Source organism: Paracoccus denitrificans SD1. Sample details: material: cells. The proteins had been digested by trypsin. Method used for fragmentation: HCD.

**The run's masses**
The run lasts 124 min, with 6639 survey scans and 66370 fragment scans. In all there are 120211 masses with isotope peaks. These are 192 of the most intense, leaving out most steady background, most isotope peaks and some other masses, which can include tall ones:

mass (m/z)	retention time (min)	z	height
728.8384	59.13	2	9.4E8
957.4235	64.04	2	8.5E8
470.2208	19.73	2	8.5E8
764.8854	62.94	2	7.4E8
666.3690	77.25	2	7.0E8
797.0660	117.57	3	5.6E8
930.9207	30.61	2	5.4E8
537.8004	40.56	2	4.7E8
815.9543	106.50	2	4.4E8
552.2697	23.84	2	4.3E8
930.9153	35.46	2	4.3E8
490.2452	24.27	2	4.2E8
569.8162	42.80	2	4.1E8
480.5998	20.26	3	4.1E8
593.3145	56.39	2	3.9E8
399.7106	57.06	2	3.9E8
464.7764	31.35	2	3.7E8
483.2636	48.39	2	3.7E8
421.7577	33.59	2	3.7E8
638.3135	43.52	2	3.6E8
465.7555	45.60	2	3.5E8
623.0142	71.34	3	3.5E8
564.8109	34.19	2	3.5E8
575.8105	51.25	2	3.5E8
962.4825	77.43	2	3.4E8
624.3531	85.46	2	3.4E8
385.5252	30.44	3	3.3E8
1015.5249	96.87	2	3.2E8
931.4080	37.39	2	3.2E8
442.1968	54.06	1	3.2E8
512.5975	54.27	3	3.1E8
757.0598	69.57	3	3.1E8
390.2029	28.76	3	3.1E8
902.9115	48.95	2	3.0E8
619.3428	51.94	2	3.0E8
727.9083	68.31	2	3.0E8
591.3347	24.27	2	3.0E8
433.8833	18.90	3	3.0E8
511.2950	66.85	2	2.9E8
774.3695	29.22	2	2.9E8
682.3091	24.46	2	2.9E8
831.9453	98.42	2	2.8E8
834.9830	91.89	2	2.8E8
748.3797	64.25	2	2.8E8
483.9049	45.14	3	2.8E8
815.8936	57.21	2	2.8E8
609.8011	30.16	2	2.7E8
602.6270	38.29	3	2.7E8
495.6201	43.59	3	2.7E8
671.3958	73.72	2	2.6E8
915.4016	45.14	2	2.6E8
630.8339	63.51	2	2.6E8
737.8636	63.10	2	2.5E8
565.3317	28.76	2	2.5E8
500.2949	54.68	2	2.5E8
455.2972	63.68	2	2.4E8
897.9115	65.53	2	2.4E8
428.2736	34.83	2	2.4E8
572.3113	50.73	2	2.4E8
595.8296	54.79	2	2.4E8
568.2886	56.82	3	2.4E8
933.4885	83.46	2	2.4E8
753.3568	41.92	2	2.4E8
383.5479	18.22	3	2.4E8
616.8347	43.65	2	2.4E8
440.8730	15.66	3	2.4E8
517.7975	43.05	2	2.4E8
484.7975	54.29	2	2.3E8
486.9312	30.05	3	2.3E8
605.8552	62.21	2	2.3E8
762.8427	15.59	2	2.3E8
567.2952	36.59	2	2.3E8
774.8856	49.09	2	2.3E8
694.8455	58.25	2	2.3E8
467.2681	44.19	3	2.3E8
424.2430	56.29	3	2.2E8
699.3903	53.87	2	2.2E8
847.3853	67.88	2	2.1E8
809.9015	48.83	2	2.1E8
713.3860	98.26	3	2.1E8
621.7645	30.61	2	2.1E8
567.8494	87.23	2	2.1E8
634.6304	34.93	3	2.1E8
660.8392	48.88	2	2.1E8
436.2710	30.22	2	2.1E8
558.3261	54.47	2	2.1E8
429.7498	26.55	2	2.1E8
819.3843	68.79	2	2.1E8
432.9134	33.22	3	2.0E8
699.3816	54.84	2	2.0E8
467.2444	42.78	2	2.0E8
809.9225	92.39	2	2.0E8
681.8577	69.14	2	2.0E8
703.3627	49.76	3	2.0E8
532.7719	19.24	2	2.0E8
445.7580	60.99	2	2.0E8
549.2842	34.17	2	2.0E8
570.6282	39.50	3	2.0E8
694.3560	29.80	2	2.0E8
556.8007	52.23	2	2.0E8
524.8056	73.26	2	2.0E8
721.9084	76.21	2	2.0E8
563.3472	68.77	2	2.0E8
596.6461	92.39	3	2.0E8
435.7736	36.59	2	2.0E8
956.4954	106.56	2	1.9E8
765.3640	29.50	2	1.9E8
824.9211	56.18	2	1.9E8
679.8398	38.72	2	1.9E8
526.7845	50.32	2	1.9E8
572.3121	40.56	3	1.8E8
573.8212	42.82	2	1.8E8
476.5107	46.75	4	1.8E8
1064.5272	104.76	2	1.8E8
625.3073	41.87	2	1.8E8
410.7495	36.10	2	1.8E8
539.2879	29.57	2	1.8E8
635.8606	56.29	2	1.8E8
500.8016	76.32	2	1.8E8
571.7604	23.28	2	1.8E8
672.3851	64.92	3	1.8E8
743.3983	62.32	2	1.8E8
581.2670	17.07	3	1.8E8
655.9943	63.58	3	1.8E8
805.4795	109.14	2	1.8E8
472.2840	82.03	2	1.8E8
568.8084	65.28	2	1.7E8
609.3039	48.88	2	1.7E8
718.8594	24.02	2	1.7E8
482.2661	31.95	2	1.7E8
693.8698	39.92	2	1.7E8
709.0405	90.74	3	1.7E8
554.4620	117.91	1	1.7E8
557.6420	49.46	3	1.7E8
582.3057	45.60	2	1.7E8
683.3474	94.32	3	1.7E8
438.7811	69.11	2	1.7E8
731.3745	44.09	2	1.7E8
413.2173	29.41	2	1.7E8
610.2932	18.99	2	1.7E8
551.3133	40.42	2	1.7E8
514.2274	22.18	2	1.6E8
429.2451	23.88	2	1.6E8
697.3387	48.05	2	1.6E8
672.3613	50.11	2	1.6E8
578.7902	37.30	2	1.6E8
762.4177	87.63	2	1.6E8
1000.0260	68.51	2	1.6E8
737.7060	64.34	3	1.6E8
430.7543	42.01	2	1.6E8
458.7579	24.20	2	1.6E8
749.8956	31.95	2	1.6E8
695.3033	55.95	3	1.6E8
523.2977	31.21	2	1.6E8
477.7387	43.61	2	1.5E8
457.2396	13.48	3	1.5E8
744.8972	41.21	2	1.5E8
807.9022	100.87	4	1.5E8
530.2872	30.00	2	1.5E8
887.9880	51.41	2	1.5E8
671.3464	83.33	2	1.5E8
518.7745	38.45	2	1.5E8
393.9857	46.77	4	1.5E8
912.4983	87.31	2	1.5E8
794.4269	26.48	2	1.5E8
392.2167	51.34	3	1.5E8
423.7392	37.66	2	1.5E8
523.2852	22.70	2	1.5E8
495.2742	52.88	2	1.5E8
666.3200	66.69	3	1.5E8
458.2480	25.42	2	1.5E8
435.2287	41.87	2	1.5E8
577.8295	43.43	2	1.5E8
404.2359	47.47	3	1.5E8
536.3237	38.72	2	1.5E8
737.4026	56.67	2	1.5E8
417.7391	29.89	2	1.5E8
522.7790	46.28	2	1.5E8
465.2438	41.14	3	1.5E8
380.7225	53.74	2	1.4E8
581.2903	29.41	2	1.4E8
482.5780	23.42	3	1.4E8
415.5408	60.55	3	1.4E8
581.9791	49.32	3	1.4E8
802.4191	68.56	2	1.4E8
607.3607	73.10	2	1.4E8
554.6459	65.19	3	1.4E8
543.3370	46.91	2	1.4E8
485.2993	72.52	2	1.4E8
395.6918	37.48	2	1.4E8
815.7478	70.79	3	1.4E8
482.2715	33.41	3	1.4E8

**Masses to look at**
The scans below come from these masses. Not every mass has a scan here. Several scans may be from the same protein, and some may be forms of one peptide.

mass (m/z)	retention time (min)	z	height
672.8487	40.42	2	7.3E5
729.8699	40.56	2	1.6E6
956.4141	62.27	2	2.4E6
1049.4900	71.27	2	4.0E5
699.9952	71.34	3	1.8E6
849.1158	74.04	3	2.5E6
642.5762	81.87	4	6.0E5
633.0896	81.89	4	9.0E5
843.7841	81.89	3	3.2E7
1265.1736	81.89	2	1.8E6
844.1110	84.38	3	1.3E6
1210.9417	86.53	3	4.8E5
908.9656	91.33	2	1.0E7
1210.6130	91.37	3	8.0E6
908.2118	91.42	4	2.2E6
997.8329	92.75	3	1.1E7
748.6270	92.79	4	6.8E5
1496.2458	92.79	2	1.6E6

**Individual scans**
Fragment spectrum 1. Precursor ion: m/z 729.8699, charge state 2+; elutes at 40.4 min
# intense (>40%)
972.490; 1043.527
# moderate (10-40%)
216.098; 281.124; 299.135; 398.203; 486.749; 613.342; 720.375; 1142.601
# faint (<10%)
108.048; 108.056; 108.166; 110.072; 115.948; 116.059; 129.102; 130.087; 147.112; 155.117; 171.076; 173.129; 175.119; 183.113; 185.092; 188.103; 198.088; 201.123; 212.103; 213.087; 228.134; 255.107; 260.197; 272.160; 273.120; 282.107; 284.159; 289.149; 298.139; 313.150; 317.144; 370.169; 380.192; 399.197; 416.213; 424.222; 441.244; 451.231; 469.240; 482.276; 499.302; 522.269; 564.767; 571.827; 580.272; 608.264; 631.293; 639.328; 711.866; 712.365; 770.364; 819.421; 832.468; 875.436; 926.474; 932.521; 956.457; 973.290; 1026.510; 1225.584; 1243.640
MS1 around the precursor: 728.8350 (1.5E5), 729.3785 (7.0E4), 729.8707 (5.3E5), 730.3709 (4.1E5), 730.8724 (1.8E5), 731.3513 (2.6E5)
Shortlist:
* NTTVAPFDNPQVR | high
Source protein: Extracellular solute-binding protein, family 5 (Pden_1671, A1B2M4)
Annotation: {"int. TV-CO": 173.129, "y1": 175.119, "int. TV-H2O": 183.113, "a2": 188.103, "b2-H2O": 198.088, "int. TV": 201.123, "int. NP": 212.103, "b2": 216.098, "int. QV": 228.134, "int. TVA": 272.160, "a3": 289.149, "b3-H2O": 299.135, "b3": 317.144, "b4-H2O": 398.203, "b4": 416.213, "b5-H2O": 469.240, "y4-NH3": 482.276, "y8(2+)": 486.749, "y4": 499.302, "y9(2+)": 522.269, "y5": 613.342, "y7": 875.436, "y8": 972.490, "y9-NH3": 1026.510, "y9": 1043.527, "y10": 1142.601, "y11": 1243.640}

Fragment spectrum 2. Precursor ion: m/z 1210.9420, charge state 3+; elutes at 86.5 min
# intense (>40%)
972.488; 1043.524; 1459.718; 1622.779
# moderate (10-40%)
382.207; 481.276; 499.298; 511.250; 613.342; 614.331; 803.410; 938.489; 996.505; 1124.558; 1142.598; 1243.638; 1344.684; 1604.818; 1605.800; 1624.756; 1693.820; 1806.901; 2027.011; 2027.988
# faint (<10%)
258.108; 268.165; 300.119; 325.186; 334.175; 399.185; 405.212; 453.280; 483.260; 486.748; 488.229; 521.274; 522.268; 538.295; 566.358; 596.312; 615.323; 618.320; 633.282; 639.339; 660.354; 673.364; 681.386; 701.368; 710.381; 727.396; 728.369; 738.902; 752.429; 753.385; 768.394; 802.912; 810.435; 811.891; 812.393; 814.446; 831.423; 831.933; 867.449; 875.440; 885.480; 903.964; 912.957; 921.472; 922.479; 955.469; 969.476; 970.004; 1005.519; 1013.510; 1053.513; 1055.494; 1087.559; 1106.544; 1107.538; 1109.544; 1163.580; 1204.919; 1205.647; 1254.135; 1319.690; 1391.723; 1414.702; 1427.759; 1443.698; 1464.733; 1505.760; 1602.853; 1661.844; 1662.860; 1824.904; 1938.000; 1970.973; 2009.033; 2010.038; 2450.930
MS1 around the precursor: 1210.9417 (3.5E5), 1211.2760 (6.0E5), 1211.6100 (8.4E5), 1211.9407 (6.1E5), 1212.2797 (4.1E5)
Relative to scan 1, this peptide measures about 2172.08 Da heavier. The peaks in common include that scan's y5, y7, y8, y8(2+), y9, y9(2+), y10 and y11.
Shortlist:
* ADPNLKLDEQPGLNVGYLAYN(+0.98)TTVAPFDNPQVR | high
Source protein: Extracellular solute-binding protein, family 5 (Pden_1671, A1B2M4)
Annotation: {"int. EQ": 258.108, "int. PGL": 268.165, "int. PNL": 325.186, "int. GYL": 334.175, "int. PGLN": 382.207, "int. GYLA": 405.212, "int. PNLK": 453.280, "int. PGLNV": 481.276, "y8(2+)": 486.748, "y4": 499.298, "b5": 511.250, "y9(2+)": 522.268, "int. PGLNVG": 538.295, "y5-NH3": 596.312, "y5": 613.342, "b6": 639.339, "y6": 728.369, "b7": 752.429, "b14(2+)": 753.385, "b15(2+)": 802.912, "b15(2+)+i": 803.410, "y14(2+)": 811.891, "b16(2+)": 831.423, "b8": 867.449, "y7": 875.440, "y16(2+)": 903.964, "b17(2+)": 912.957, "y8-NH3": 955.469, "y8": 972.488, "b9": 996.505, "y9": 1043.524, "b10-H2O": 1106.544, "b10-NH3": 1107.538, "b10": 1124.558, "y10": 1142.598, "parent-H2O(3+)": 1204.919, "y11": 1243.638, "y23(2+)": 1254.135, "y12": 1344.684, "b13": 1391.723, "b27-NH3(2+)": 1443.698, "y13": 1459.718, "b14": 1505.760, "b15": 1604.818, "y14": 1622.779, "b16": 1661.844, "y15": 1693.820, "y16": 1806.901, "b17": 1824.904, "b18": 1938.000, "b19": 2009.033, "y18": 2027.011}

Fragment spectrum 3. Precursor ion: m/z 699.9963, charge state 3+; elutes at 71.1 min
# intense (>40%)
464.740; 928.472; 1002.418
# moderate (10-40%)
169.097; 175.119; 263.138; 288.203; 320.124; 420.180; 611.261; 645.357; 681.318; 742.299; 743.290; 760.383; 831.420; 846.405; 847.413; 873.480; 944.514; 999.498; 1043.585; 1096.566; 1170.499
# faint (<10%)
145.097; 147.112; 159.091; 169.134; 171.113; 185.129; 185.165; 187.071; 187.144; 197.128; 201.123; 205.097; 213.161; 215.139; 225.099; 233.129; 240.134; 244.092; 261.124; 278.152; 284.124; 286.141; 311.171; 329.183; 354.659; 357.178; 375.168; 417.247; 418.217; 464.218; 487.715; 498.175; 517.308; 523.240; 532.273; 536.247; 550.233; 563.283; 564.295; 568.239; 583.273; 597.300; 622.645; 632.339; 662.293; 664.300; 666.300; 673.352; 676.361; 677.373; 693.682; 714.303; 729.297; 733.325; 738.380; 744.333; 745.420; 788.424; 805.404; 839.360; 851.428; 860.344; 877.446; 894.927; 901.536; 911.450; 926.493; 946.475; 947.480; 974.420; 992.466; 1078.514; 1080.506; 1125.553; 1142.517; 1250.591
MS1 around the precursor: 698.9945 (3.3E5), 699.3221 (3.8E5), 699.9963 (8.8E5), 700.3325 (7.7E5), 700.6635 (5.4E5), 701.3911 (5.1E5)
Shortlist:
* AGECHLMPYPAPADLDEIR | fairly high
Source protein: Extracellular solute-binding protein, family 5 (Pden_1671, A1B2M4)
Annotation: {"int. PA": 169.097, "y1": 175.119, "int. PY-CO": 233.129, "int. APA": 240.134, "int. PY": 261.124, "int. PAD": 284.124, "y2": 288.203, "y3": 417.247, "b8(2+)": 420.180, "y8(2+)": 464.740, "b5": 498.175, "y4": 532.273, "b10(2+)": 550.233, "int. PYPAPA": 597.300, "b6": 611.261, "y5": 645.357, "a7": 714.303, "b7": 742.299, "y6": 760.383, "y7": 831.420, "b8": 839.360, "y8-NH3": 911.450, "y8": 928.472, "a9": 974.420, "b9": 1002.418, "y10": 1096.566, "a11": 1142.517, "b11": 1170.499}
Likely interfering peptide: ADGIVAQIDQTLR/2 at m/z 700.38, with b2 187.071, b3 244.092, b4 357.178, y4 517.308, y5 632.339, y6 745.420, y7 873.480, y8 944.514, y9 1043.585

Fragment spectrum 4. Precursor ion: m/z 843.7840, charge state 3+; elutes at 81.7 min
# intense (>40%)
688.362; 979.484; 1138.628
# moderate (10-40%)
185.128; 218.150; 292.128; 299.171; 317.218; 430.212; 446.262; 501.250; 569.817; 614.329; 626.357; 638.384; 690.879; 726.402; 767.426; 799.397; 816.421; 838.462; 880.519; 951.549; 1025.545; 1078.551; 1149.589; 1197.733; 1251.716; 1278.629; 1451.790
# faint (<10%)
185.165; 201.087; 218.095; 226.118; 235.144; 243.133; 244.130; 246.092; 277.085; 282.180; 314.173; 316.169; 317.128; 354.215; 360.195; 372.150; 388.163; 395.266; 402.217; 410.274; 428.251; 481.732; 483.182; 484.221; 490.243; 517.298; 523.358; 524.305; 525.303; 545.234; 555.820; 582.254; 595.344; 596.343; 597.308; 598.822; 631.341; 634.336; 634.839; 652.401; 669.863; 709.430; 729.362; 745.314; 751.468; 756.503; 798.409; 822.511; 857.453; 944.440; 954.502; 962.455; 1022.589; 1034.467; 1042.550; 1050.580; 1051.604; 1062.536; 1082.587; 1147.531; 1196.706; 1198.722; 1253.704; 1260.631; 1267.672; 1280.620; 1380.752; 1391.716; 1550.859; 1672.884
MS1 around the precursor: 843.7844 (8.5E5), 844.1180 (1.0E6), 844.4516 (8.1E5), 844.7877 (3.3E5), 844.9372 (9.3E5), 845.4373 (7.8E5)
Shortlist:
* ALNMALDKPALIEAVYQGNAEVAK | high
Source protein: Extracellular solute-binding protein, family 5 (Pden_1671, A1B2M4)
Annotation: {"b2": 185.128, "int. EA": 201.087, "int. NM-CO": 218.095, "y2": 218.150, "int. IE": 243.133, "int. DK": 244.130, "int. NM": 246.092, "int. PAL": 282.180, "int. YQ": 292.128, "b3": 299.171, "int. IEA": 314.173, "int. MAL": 316.169, "int. NMA": 317.128, "y3": 317.218, "int. GNAE": 372.150, "int. PALI": 395.266, "a4": 402.217, "int. KPAL": 410.274, "y4-H2O": 428.251, "b4": 430.212, "y4": 446.262, "y9-NH3(2+)": 481.732, "b5-NH3": 484.221, "y9(2+)": 490.243, "b5": 501.250, "y5": 517.298, "int. PALIE": 524.305, "b11(2+)": 569.817, "int. PALIEA": 595.344, "b6-NH3": 597.308, "b6": 614.329, "b12(2+)": 626.357, "y6": 631.341, "y7": 688.362, "b13(2+)": 690.879, "b14(2+)": 726.402, "b7": 729.362, "b15-NH3(2+)": 767.426, "y8-H2O": 798.409, "y8-NH3": 799.397, "y8": 816.421, "b8": 857.453, "b9": 954.502, "y9-NH3": 962.455, "y9": 979.484, "b10": 1025.545, "b20(2+)": 1042.550, "y10": 1078.551, "b11": 1138.628, "y11": 1149.589, "b12": 1251.716, "y12-H2O": 1260.631, "y12": 1278.629, "b13": 1380.752, "y13": 1391.716, "b14": 1451.790, "b15": 1550.859, "y16": 1672.884}

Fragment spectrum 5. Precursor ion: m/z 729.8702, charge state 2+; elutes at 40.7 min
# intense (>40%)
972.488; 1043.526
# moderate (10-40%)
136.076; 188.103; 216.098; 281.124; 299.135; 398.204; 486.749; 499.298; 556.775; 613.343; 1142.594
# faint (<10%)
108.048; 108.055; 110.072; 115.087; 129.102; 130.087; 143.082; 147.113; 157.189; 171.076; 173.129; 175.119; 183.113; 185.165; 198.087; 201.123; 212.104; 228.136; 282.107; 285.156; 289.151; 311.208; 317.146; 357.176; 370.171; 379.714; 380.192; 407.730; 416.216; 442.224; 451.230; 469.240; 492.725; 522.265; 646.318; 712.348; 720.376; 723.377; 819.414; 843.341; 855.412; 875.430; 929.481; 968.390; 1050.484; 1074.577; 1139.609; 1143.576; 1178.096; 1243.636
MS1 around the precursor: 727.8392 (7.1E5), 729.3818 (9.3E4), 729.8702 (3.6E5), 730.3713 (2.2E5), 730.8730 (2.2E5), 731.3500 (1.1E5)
The same precursor as scan 1 and at about the same time. The peaks in common include scan 1's y5, y7, y8, y8(2+), y9, y9(2+), y10 and y11.
Shortlist:
* NTTVAPFDNPQVR | high
Source protein: Extracellular solute-binding protein, family 5 (Pden_1671, A1B2M4)
Annotation: {"int. TV-CO": 173.129, "y1": 175.119, "int. TV-H2O": 183.113, "a2": 188.103, "b2-H2O": 198.087, "int. TV": 201.123, "int. NP": 212.104, "b2": 216.098, "int. QV": 228.136, "a3": 289.151, "b3-H2O": 299.135, "b3": 317.146, "b4-H2O": 398.204, "b4": 416.216, "b5-H2O": 469.240, "y8(2+)": 486.749, "y4": 499.298, "y9(2+)": 522.265, "y5": 613.343, "y7": 875.430, "y8": 972.488, "y9": 1043.526, "y10": 1142.594, "y11": 1243.636}

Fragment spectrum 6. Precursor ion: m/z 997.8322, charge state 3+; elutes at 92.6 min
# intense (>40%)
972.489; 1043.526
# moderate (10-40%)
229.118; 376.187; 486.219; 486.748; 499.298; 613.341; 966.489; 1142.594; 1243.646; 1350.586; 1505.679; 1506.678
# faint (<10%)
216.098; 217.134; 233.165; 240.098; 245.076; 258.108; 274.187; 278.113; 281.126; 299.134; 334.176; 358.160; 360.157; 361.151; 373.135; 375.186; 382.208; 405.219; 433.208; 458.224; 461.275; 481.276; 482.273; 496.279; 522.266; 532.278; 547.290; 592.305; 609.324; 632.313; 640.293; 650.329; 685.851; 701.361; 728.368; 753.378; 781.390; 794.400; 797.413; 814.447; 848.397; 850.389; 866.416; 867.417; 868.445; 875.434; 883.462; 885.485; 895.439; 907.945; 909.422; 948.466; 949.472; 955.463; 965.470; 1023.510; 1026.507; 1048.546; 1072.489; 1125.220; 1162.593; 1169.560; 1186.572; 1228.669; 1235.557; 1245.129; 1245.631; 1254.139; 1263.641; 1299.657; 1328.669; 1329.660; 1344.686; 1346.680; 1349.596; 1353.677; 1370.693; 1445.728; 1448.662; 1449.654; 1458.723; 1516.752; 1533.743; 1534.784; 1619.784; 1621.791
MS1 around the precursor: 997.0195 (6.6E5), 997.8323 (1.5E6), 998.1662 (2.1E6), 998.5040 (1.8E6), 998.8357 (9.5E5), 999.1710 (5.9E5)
Relative to scan 5, the neutral mass is about 1532.75 Da heavier. Shared peaks include that scan's y5, y7, y8, y8(2+), y9, y9(2+), y10 and y11.
Shortlist:
* LDEQPGLNVGYLAYNTTVAPFDNPQVR | high
Source protein: Extracellular solute-binding protein, family 5 (Pden_1671, A1B2M4)
Annotation: {"int. NT": 216.098, "b2": 229.118, "int. EQ-H2O": 240.098, "int. DE": 245.076, "int. EQ": 258.108, "y2": 274.187, "int. YN": 278.113, "int. GYL": 334.176, "b3": 358.160, "int. PFD": 360.157, "int. DEQ": 373.135, "int. PGLN": 382.208, "a4": 458.224, "int. PGLNV": 481.276, "y4-NH3": 482.273, "b4": 486.219, "y8(2+)": 486.748, "y4": 499.298, "y9(2+)": 522.266, "y5": 613.341, "b6": 640.293, "y6": 728.368, "b7": 753.378, "b8-NH3": 850.389, "b8": 867.417, "y7": 875.434, "y8-NH3": 955.463, "b9": 966.489, "y8": 972.489, "b10": 1023.510, "y9-NH3": 1026.507, "y9": 1043.526, "y10": 1142.594, "b11": 1186.572, "y11": 1243.646, "y23-NH3(2+)": 1245.129, "y23-NH3(2+)+i": 1245.631, "b12": 1299.657, "y12": 1344.686, "b13-NH3": 1353.677, "b13": 1370.693, "y13": 1458.723, "b14": 1533.743, "y14": 1621.791}

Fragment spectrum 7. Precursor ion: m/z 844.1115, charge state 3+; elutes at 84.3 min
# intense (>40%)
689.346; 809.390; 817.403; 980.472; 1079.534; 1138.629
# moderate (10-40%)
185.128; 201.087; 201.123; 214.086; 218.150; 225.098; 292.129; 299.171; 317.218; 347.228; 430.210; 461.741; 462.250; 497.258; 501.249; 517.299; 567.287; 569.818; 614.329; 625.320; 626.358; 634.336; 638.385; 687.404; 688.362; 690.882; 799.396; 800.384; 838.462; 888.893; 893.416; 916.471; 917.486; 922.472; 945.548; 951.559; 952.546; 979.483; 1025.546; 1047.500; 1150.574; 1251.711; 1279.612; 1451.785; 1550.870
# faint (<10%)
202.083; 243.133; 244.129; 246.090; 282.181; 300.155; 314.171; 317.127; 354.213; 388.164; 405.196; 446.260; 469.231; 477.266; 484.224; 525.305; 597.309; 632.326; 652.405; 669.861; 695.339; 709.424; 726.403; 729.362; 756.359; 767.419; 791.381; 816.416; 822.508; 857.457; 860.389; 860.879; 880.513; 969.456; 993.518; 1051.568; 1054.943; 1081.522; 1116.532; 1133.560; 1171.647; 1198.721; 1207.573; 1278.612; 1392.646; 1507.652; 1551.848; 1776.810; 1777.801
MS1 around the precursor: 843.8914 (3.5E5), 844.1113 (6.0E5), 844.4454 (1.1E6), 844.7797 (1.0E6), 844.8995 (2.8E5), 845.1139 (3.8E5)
Against scan 4, this peptide measures about 0.98 Da heavier. The peaks in common include scan 4's b13(2+), b14, b14(2+), b15, y2, y3, y4 and y5. Moved by the same mass: that scan's y6 to 632.326, y7 to 689.346, y8 to 817.403, y9 to 980.472, y10 to 1079.534.
Shortlist:
* ALNMALDKPALIEAVYQGN(+0.98)AEVAK | high
Source protein: Extracellular solute-binding protein, family 5 (Pden_1671, A1B2M4)
Annotation: {"b2": 185.128, "int. EA": 201.087, "y2-NH3": 201.123, "y2": 218.150, "int. IE": 243.133, "int. DK": 244.129, "int. NM": 246.090, "int. PAL": 282.181, "int. YQ": 292.129, "b3": 299.171, "int. ALD": 300.155, "int. IEA": 314.171, "int. NMA": 317.127, "y3": 317.218, "b4": 430.210, "y4": 446.260, "b5-NH3": 484.224, "b5": 501.249, "y5": 517.299, "b11(2+)": 569.818, "b6-NH3": 597.309, "b6": 614.329, "b12(2+)": 626.358, "y6": 632.326, "y7": 689.346, "b13(2+)": 690.882, "b14(2+)": 726.403, "b7": 729.362, "b15-NH3(2+)": 767.419, "y8-H2O": 799.396, "y8-NH3": 800.384, "y8": 817.403, "b8": 857.457, "y9": 980.472, "b10": 1025.546, "y10": 1079.534, "b11": 1138.629, "y11": 1150.574, "b12": 1251.711, "y12": 1279.612, "b14": 1451.785, "b15": 1550.870}

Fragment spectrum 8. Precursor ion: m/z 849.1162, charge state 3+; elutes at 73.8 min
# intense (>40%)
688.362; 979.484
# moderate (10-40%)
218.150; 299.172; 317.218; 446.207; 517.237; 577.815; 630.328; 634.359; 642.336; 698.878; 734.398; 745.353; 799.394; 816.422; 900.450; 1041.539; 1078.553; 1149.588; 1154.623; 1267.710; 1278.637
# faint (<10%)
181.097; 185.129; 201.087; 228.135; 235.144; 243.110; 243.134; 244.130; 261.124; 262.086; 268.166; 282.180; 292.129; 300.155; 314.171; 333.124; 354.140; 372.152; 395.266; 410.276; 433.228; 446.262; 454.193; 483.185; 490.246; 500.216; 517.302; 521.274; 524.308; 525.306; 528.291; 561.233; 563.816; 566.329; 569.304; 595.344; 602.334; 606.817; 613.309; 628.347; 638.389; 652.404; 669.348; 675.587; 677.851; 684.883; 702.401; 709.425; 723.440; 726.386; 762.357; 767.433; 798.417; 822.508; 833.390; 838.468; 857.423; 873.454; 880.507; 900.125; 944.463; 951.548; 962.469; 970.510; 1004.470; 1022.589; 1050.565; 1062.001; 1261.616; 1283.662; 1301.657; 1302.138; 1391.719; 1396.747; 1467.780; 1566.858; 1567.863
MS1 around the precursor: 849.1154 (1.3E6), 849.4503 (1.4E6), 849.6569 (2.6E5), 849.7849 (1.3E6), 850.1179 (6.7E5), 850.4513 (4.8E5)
Compared with scan 4, the neutral mass is about 16.00 Da heavier. The peaks in common include that scan's y7, y8, y9, y9(2+), y10, y11, y12 and y13. Shifted by that mass: scan 4's b4 to 446.207, b6 to 630.328, b7 to 745.353, b8 to 873.454, b9 to 970.510.
Shortlist:
* ALNM(+15.99)ALDKPALIEAVYQGNAEVAK | high
Source protein: Extracellular solute-binding protein, family 5 (Pden_1671, A1B2M4)
Annotation: {"b2": 185.129, "int. EA": 201.087, "y2": 218.150, "int. LN": 228.135, "int. GNA": 243.110, "int. IE": 243.134, "int. DK": 244.130, "int. NM(+15.99)": 262.086, "int. PAL": 282.180, "int. YQ": 292.129, "b3": 299.172, "int. ALD": 300.155, "int. IEA": 314.171, "y3": 317.218, "int. NM(+15.99)A": 333.124, "int. GNAE": 372.152, "int. PALI": 395.266, "int. KPAL": 410.276, "b4": 446.207, "y4": 446.262, "y9(2+)": 490.246, "b5-NH3": 500.216, "y5": 517.302, "b10(2+)": 521.274, "int. PALIE": 524.308, "b6-CH4SO": 566.329, "b11-NH3(2+)": 569.304, "b11(2+)": 577.815, "int. PALIEA": 595.344, "a6": 602.334, "b6": 630.328, "b12(2+)": 634.359, "y7": 688.362, "b13(2+)": 698.878, "b14(2+)": 734.398, "b7": 745.353, "y8-H2O": 798.417, "y8-NH3": 799.394, "y8": 816.422, "b8": 873.454, "b9": 970.510, "y9": 979.484, "b10": 1041.539, "y20(2+)": 1050.565, "y10": 1078.553, "y11": 1149.588, "b11": 1154.623, "y12-NH3": 1261.616, "b12": 1267.710, "y12": 1278.637, "y13": 1391.719, "b13": 1396.747, "b14": 1467.780, "b15": 1566.858, "b15+i": 1567.863}

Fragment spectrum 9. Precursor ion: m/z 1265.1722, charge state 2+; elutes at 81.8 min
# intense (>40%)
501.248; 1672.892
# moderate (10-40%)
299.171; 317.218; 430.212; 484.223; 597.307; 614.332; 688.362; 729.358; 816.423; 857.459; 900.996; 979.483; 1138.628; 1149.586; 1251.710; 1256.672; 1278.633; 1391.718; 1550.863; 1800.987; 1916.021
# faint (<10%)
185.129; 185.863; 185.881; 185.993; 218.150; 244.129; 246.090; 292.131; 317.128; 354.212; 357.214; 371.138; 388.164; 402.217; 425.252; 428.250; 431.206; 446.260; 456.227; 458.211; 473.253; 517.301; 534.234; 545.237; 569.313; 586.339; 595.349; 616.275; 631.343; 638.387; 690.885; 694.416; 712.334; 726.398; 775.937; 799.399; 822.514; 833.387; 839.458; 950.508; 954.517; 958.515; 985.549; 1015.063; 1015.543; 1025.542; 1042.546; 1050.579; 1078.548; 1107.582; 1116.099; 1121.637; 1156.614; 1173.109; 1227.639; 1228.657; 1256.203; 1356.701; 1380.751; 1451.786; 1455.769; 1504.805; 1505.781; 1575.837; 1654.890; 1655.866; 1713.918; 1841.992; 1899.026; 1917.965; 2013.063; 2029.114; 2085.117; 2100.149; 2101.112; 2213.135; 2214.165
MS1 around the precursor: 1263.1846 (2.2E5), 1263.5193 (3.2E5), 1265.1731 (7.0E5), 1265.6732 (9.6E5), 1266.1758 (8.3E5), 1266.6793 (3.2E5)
The same neutral mass as scan 4, at another charge and at about the same time. Recurring here: that scan's y7, y8, y9, y10, y11, y12, y13 and y16.
Shortlist:
* ALNMALDKPALIEAVYQGNAEVAK | high
Source protein: Extracellular solute-binding protein, family 5 (Pden_1671, A1B2M4)
Annotation: {"b2": 185.129, "y2": 218.150, "int. DK": 244.129, "int. NM": 246.090, "int. YQ": 292.131, "b3": 299.171, "int. NMA": 317.128, "y3": 317.218, "int. LDK": 357.214, "a4": 402.217, "y4-H2O": 428.250, "b4": 430.212, "y4": 446.260, "a5": 473.253, "b5-NH3": 484.223, "b5": 501.248, "y5": 517.301, "a6": 586.339, "int. PALIEA": 595.349, "b6-NH3": 597.307, "b6": 614.332, "y6": 631.343, "y7": 688.362, "b13(2+)": 690.885, "b7-NH3": 712.334, "b14(2+)": 726.398, "b7": 729.358, "b15(2+)": 775.937, "y8-NH3": 799.399, "y8": 816.423, "b8-H2O": 839.458, "b8": 857.459, "y17(2+)": 900.996, "b9": 954.517, "y18(2+)": 958.515, "y9": 979.483, "y19(2+)": 1015.063, "b10": 1025.542, "b20(2+)": 1042.546, "y20(2+)": 1050.579, "y10": 1078.548, "y21-NH3(2+)": 1107.582, "y21(2+)": 1116.099, "b11": 1138.628, "y11": 1149.586, "b22(2+)": 1156.614, "y22(2+)": 1173.109, "b12": 1251.710, "parent-NH3(2+)": 1256.672, "y12": 1278.633, "b13": 1380.751, "y13": 1391.718, "b14": 1451.786, "y14": 1504.805, "b15": 1550.863, "y15": 1575.837, "y16-H2O": 1654.890, "y16-NH3": 1655.866, "y16": 1672.892, "b16": 1713.918, "y17": 1800.987, "b17": 1841.992, "b18": 1899.026, "y18": 1916.021, "b19": 2013.063, "y19": 2029.114, "y20": 2100.149, "b21": 2213.135, "y21-NH3": 2214.165}

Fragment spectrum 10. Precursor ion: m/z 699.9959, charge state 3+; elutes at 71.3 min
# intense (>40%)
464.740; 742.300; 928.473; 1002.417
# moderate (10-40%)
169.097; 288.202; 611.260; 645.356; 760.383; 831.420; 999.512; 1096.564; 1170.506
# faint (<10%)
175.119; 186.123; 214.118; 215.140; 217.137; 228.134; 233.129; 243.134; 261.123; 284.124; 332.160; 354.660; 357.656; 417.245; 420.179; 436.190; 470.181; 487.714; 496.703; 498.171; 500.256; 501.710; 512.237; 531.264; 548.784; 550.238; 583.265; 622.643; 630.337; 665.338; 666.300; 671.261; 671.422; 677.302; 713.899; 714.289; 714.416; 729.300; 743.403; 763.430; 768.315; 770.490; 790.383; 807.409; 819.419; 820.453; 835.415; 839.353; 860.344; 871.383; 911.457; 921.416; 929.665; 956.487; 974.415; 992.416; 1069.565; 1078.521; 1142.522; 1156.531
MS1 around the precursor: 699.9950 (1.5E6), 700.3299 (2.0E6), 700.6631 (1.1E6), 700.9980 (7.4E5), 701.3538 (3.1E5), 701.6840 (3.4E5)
The same precursor as scan 3 and at about the same time. The peaks in common include that scan's y2, y3, y5, y6, y7, y8, y8(2+) and y10.
Shortlist:
* AGECHLMPYPAPADLDEIR | fairly high
Source protein: Extracellular solute-binding protein, family 5 (Pden_1671, A1B2M4)
Annotation: {"int. PA": 169.097, "y1": 175.119, "int. EI-CO": 215.140, "int. PY-CO": 233.129, "int. EI": 243.134, "int. PY": 261.123, "int. PAD": 284.124, "y2": 288.202, "int. YPA": 332.160, "y3": 417.245, "b8(2+)": 420.179, "y8(2+)": 464.740, "a5": 470.181, "b5": 498.171, "y9(2+)": 500.256, "b9(2+)": 501.710, "int. PADLD": 512.237, "y10(2+)": 548.784, "b10(2+)": 550.238, "a6": 583.265, "b6": 611.260, "y5": 645.356, "b7": 742.300, "y6": 760.383, "y7": 831.420, "b8": 839.353, "y8": 928.473, "a9": 974.415, "y9": 999.512, "b9": 1002.417, "y10": 1096.564, "b11": 1170.506}

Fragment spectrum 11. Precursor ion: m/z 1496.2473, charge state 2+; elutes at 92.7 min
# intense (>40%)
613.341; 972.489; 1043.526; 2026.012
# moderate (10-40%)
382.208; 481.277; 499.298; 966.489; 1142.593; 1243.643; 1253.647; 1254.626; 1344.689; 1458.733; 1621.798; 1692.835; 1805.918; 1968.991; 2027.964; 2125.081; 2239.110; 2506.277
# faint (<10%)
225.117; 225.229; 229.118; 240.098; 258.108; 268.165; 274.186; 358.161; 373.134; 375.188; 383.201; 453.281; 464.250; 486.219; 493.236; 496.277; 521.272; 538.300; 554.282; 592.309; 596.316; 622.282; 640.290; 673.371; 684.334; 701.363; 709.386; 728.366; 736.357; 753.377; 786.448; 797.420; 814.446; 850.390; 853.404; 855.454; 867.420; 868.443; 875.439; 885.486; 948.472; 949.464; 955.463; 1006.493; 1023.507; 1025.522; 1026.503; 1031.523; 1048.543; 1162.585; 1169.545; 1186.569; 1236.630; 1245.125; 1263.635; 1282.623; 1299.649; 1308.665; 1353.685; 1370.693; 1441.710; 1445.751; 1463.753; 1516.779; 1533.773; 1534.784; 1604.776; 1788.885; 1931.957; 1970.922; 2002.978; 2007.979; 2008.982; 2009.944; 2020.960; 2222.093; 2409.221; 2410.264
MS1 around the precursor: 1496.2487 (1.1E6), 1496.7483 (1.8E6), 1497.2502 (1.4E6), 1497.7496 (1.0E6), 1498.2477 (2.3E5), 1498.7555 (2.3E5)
The same neutral mass as scan 6, at another charge and at about the same time. The peaks in common include that scan's y7, y8, y9, y10, y11, y12, y13 and y14.
Shortlist:
* LDEQPGLNVGYLAYNTTVAPFDNPQVR | high
Source protein: Extracellular solute-binding protein, family 5 (Pden_1671, A1B2M4)
Annotation: {"b2": 229.118, "int. EQ-H2O": 240.098, "int. EQ": 258.108, "int. PGL": 268.165, "y2": 274.186, "b3": 358.161, "int. DEQ": 373.134, "int. PGLN": 382.208, "int. PGLNV": 481.277, "b4": 486.219, "y4": 499.298, "int. PGLNVG": 538.300, "y5-NH3": 596.316, "y5": 613.341, "b6-H2O": 622.282, "b6": 640.290, "y6": 728.366, "b7-NH3": 736.357, "b7": 753.377, "b8-NH3": 850.390, "b8": 867.420, "y7": 875.439, "b9-H2O": 948.472, "b9-NH3": 949.464, "y8-NH3": 955.463, "b9": 966.489, "y8": 972.489, "b10-NH3": 1006.493, "b10": 1023.507, "y9-H2O": 1025.522, "y9-NH3": 1026.503, "y9": 1043.526, "y10": 1142.593, "b11-NH3": 1169.545, "b11": 1186.569, "y11": 1243.643, "y23-NH3(2+)": 1245.125, "y23(2+)": 1253.647, "b12-NH3": 1282.623, "b12": 1299.649, "y24-H2O(2+)": 1308.665, "y12": 1344.689, "b13": 1370.693, "y13-NH3": 1441.710, "y13": 1458.733, "y14-NH3": 1604.776, "y14": 1621.798, "y15": 1692.835, "y16-NH3": 1788.885, "y16": 1805.918, "y17": 1968.991, "b19-NH3": 2002.978, "y18-H2O": 2007.979, "y18-NH3": 2008.982, "y18": 2026.012, "y19": 2125.081, "y20-NH3": 2222.093, "y20": 2239.110, "y22": 2409.221, "y23": 2506.277}

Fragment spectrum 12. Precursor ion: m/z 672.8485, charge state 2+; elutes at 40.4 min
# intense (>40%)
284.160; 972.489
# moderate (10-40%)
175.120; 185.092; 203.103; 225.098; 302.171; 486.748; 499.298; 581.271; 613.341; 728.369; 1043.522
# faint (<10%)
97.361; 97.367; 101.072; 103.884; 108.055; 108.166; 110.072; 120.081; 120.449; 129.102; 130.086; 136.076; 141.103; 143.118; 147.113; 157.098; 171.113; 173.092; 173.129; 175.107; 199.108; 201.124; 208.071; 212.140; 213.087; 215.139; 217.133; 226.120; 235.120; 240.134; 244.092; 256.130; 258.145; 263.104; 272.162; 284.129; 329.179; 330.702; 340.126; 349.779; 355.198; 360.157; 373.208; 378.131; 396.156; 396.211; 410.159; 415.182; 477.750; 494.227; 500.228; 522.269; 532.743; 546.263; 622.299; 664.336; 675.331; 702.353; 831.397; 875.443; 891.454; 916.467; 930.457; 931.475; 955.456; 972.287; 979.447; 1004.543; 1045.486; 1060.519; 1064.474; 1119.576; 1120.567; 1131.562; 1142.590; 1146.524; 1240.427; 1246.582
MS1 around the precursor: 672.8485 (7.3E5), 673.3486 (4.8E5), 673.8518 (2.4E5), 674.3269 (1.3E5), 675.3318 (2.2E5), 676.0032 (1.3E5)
Against scan 1, this peptide measures about 114.04 Da lighter. Shared peaks include that scan's y4, y5, y7, y8, y8(2+), y9, y9(2+) and y10. Moved by the same mass: scan 1's b3 to 203.103 (b2 here), b4 to 302.171 (b3 here).
Shortlist:
* TTVAPFDNPQVR | high
Source protein: Extracellular solute-binding protein, family 5 (Pden_1671, A1B2M4)
Annotation: {"imm Q": 101.072, "imm F": 120.081, "int. VA-CO": 143.118, "int. VA": 171.113, "int. TV-CO": 173.129, "a2": 175.107, "y1": 175.120, "b2-H2O": 185.092, "int. TV": 201.124, "b2": 203.103, "int. PQ": 226.120, "int. FD": 263.104, "int. TVA": 272.162, "b3-H2O": 284.160, "b3": 302.171, "b4-H2O": 355.198, "int. PFD": 360.157, "b4": 373.208, "y8(2+)": 486.748, "y4": 499.298, "y9(2+)": 522.269, "y5": 613.341, "parent-NH3(2+)": 664.336, "y6": 728.369, "y7": 875.443, "y8-NH3": 955.456, "y8": 972.489, "y9": 1043.522, "y10": 1142.590}

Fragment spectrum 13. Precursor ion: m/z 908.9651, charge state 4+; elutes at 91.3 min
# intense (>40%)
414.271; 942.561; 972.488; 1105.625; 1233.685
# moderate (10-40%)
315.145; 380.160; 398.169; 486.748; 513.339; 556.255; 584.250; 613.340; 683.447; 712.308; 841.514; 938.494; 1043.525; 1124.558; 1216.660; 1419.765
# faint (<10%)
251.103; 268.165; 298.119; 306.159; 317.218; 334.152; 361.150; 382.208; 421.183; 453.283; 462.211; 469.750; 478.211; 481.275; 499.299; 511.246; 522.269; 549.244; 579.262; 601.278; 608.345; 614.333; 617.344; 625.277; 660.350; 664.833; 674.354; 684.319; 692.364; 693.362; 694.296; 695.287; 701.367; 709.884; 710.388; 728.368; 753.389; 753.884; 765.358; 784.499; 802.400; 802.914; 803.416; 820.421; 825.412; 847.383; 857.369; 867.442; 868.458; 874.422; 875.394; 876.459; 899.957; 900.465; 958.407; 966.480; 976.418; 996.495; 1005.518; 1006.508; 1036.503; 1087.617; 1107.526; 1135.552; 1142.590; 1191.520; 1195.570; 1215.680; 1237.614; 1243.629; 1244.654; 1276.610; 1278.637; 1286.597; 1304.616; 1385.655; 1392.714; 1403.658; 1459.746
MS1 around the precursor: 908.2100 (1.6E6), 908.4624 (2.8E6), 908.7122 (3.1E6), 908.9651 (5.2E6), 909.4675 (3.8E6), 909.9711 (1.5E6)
Shortlist:
* ADPNLKLDEQPGLNVGYLAYNTTVAPFDNPQVR at M+3 | fairly high
Source protein: Extracellular solute-binding protein, family 5 (Pden_1671, A1B2M4)
Annotation: {"int. PGL": 268.165, "b4-H2O": 380.160, "int. PGLN": 382.208, "b4": 398.169, "int. PNLK": 453.283, "int. PGLNV": 481.275, "y8(2+)": 486.748, "y4": 499.299, "b5": 511.246, "y9(2+)": 522.269, "y5": 613.340, "y6": 728.368, "b14(2+)": 753.389, "b14(2+)+i": 753.884, "y14-H2O(2+)": 802.400, "b15(2+)": 802.914, "b15(2+)+i": 803.416, "b8": 867.442, "y8": 972.488, "b9": 996.495, "y9": 1043.525, "b10-NH3": 1107.526, "b10": 1124.558, "y10": 1142.590, "y11": 1243.629, "y23-H2O(2+)": 1244.654, "b12": 1278.637}

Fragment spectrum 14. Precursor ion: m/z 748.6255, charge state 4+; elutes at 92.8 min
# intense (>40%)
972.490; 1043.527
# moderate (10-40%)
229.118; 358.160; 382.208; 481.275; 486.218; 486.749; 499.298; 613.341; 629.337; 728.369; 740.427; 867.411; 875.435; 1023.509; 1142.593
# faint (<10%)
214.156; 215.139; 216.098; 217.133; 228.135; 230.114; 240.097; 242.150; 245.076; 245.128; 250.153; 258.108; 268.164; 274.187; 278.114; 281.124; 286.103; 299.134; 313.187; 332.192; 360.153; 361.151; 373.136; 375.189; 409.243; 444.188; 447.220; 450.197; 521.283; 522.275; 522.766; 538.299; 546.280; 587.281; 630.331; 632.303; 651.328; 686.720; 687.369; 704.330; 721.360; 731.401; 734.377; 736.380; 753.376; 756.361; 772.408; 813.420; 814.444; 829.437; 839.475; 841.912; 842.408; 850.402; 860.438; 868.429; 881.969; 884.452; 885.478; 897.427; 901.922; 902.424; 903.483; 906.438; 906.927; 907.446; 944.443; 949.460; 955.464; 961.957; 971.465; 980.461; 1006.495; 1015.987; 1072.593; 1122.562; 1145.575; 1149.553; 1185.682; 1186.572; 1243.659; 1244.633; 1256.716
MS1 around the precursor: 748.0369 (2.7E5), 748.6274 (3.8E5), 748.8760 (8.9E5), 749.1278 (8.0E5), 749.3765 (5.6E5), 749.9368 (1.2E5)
The same neutral mass as scan 6, in a different charge state and at about the same time. Shared peaks include that scan's y4, y5, y6, y7, y8, y8(2+), y9 and y10.
Shortlist:
* LDEQPGLNVGYLAYNTTVAPFDNPQVR | high
Source protein: Extracellular solute-binding protein, family 5 (Pden_1671, A1B2M4)
Annotation: {"int. NT": 216.098, "int. PF-CO": 217.133, "int. LN": 228.135, "b2": 229.118, "int. EQ-CO": 230.114, "int. EQ-H2O": 240.097, "int. DE": 245.076, "int. PF": 245.128, "y4(2+)": 250.153, "int. EQ": 258.108, "int. PGL": 268.164, "y2": 274.187, "int. YN": 278.114, "b3": 358.160, "int. PFD": 360.153, "int. DEQ": 373.136, "int. PGLN": 382.208, "int. AYNT": 450.197, "int. PGLNV": 481.275, "b4": 486.218, "y8(2+)": 486.749, "y4": 499.298, "int. PGLNVG": 538.299, "y5": 613.341, "y13-NH3(2+)": 721.360, "y6": 728.369, "b7": 753.376, "y7": 875.435, "b9-NH3": 949.460, "y8-NH3": 955.464, "y8": 972.490, "b10": 1023.509, "y9": 1043.527, "y10": 1142.593, "b11": 1186.572, "y23-H2O(2+)": 1244.633}

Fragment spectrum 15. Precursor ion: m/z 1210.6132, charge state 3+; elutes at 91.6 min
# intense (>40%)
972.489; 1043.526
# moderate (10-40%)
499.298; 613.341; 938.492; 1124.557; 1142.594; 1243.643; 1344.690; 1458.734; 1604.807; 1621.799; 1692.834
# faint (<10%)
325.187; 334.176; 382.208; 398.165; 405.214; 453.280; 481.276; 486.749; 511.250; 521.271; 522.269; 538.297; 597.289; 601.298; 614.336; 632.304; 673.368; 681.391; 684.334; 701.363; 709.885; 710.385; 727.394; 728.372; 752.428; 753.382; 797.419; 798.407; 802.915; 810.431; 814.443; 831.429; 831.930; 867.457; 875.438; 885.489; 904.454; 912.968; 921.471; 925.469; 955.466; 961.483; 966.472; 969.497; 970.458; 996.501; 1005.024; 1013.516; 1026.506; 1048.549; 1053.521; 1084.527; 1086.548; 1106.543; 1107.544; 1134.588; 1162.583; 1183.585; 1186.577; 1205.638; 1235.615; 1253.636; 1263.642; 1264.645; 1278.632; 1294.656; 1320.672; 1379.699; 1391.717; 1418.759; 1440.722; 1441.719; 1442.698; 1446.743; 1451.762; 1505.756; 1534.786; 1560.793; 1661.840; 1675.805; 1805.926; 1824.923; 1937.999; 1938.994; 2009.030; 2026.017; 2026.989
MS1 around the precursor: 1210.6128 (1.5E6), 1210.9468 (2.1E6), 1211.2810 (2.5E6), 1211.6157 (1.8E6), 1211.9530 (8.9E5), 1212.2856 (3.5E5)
Compared with scan 2, this peptide measures about 0.99 Da lighter. The peaks in common include scan 2's y7, y8, y8(2+), y9, y9(2+), y10, y11 and y12. Shifted by that mass: scan 2's y13 to 1458.734, y14 to 1621.799, y15 to 1692.834, y16 to 1805.926, y18 to 2026.017.
Shortlist:
* ADPNLKLDEQPGLNVGYLAYNTTVAPFDNPQVR | high
Source protein: Extracellular solute-binding protein, family 5 (Pden_1671, A1B2M4)
Annotation: {"int. PNL": 325.187, "int. GYL": 334.176, "int. PGLN": 382.208, "b4": 398.165, "int. GYLA": 405.214, "int. PNLK": 453.280, "int. PGLNV": 481.276, "y8(2+)": 486.749, "y4": 499.298, "b5": 511.250, "y9(2+)": 522.269, "int. PGLNVG": 538.297, "y5": 613.341, "int. PNLKLD": 681.391, "y6": 728.372, "b7": 752.428, "b14(2+)": 753.382, "b15(2+)": 802.915, "b16(2+)": 831.429, "b16(2+)+i": 831.930, "b8": 867.457, "y7": 875.438, "b17-NH3(2+)": 904.454, "b17(2+)": 912.968, "y8-NH3": 955.466, "b18(2+)": 969.497, "y8": 972.489, "b9": 996.501, "b19(2+)": 1005.024, "y18(2+)": 1013.516, "y9-NH3": 1026.506, "y9": 1043.526, "b20(2+)": 1086.548, "b10-H2O": 1106.543, "b10": 1124.557, "y10": 1142.594, "b23-H2O(2+)": 1235.615, "y11": 1243.643, "y23(2+)": 1253.636, "b12": 1278.632, "b25-H2O(2+)": 1320.672, "y12": 1344.690, "b13": 1391.717, "y13-H2O": 1440.722, "y13-NH3": 1441.719, "y13": 1458.734, "b14": 1505.756, "y14": 1621.799, "b16": 1661.840, "y15-NH3": 1675.805, "y15": 1692.834, "y16": 1805.926, "b17": 1824.923, "b18": 1937.999, "b18+i": 1938.994, "b19": 2009.030, "y18": 2026.017}

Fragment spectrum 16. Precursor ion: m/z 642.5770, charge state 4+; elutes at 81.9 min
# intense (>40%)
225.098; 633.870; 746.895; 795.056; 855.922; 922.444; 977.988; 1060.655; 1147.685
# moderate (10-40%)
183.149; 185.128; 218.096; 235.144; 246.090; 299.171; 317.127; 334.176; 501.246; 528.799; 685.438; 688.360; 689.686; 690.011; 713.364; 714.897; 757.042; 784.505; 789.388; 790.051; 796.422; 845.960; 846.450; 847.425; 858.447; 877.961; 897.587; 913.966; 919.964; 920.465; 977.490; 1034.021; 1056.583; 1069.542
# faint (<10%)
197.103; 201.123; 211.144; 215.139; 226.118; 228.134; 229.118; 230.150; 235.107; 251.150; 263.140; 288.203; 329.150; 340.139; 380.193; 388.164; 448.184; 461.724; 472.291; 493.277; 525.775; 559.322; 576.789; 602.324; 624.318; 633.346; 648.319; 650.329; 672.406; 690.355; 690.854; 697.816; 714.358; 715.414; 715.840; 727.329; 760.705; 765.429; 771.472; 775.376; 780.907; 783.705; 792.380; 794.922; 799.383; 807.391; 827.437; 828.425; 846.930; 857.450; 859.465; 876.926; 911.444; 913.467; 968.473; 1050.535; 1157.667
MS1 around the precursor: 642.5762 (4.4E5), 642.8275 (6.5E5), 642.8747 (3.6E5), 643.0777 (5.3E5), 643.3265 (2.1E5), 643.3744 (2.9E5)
Shortlist:
* ALNMALDKPALIEAVYQGNAEVAK with a calcium ion in place of two protons (+37.947 Da); the site is not settled | low
Source protein: Extracellular solute-binding protein, family 5 (Pden_1671, A1B2M4), if the peptide is right
Annotation: {"b2": 185.128, "y2-NH3": 201.123, "b3": 299.171, "int. NMA": 317.127, "int. AVY": 334.176, "b5": 501.246, "y7": 688.360, "y19(3+)": 689.686, "y20(3+)": 713.364, "y21(3+)": 757.042, "y22(3+)": 795.056, "y8-NH3": 799.383, "y15(2+)": 807.391, "y16(2+)": 855.922, "b8": 857.450, "y17-NH3(2+)": 911.444, "y17(2+)": 919.964, "y17(2+)+i": 920.465, "y18-H2O(2+)": 968.473, "y18(2+)": 977.490, "y18(2+)+i": 977.988, "y19(2+)": 1034.021, "y20(2+)": 1069.542}

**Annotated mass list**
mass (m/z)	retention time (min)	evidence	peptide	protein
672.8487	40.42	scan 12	TTVAPFDNPQVR	Extracellular solute-binding protein, family 5 (A1B2M4)
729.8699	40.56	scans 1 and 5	NTTVAPFDNPQVR	Extracellular solute-binding protein, family 5 (A1B2M4)
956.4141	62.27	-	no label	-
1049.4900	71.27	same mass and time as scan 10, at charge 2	AGECHLMPYPAPADLDEIR	Extracellular solute-binding protein, family 5 (A1B2M4)
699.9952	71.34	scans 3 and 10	AGECHLMPYPAPADLDEIR	Extracellular solute-binding protein, family 5 (A1B2M4)
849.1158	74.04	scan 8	ALNM(+15.99)ALDKPALIEAVYQGNAEVAK	Extracellular solute-binding protein, family 5 (A1B2M4)
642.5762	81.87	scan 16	ALNMALDKPALIEAVYQGNAEVAK with a calcium ion in place of two protons (+37.947 Da) (unlocalised) (only a guess)	Extracellular solute-binding protein, family 5 (A1B2M4), if the peptide is right
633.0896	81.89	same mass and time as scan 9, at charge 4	ALNMALDKPALIEAVYQGNAEVAK	Extracellular solute-binding protein, family 5 (A1B2M4)
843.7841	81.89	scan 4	ALNMALDKPALIEAVYQGNAEVAK	Extracellular solute-binding protein, family 5 (A1B2M4)
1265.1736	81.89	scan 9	ALNMALDKPALIEAVYQGNAEVAK	Extracellular solute-binding protein, family 5 (A1B2M4)
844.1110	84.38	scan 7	ALNMALDKPALIEAVYQGN(+0.98)AEVAK	Extracellular solute-binding protein, family 5 (A1B2M4)
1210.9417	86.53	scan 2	ADPNLKLDEQPGLNVGYLAYN(+0.98)TTVAPFDNPQVR	Extracellular solute-binding protein, family 5 (A1B2M4)
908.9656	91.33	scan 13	ADPNLKLDEQPGLNVGYLAYNTTVAPFDNPQVR at M+3	Extracellular solute-binding protein, family 5 (A1B2M4)
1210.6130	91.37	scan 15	ADPNLKLDEQPGLNVGYLAYNTTVAPFDNPQVR	Extracellular solute-binding protein, family 5 (A1B2M4)
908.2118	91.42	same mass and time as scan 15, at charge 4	ADPNLKLDEQPGLNVGYLAYNTTVAPFDNPQVR	Extracellular solute-binding protein, family 5 (A1B2M4)
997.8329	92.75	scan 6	LDEQPGLNVGYLAYNTTVAPFDNPQVR	Extracellular solute-binding protein, family 5 (A1B2M4)
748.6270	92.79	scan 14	LDEQPGLNVGYLAYNTTVAPFDNPQVR	Extracellular solute-binding protein, family 5 (A1B2M4)
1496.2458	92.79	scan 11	LDEQPGLNVGYLAYNTTVAPFDNPQVR	Extracellular solute-binding protein, family 5 (A1B2M4)

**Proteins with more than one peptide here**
- Scans 1, 2, 3, 4, 5, 6, 7, 8, 9, 10, 11, 12, 13, 14 and 15: 6 peptides of Extracellular solute-binding protein, family 5 (Pden_1671, A1B2M4). These scans cover residues 260-311 and 313-336 of its 538 residues. Scan 16 may belong here too.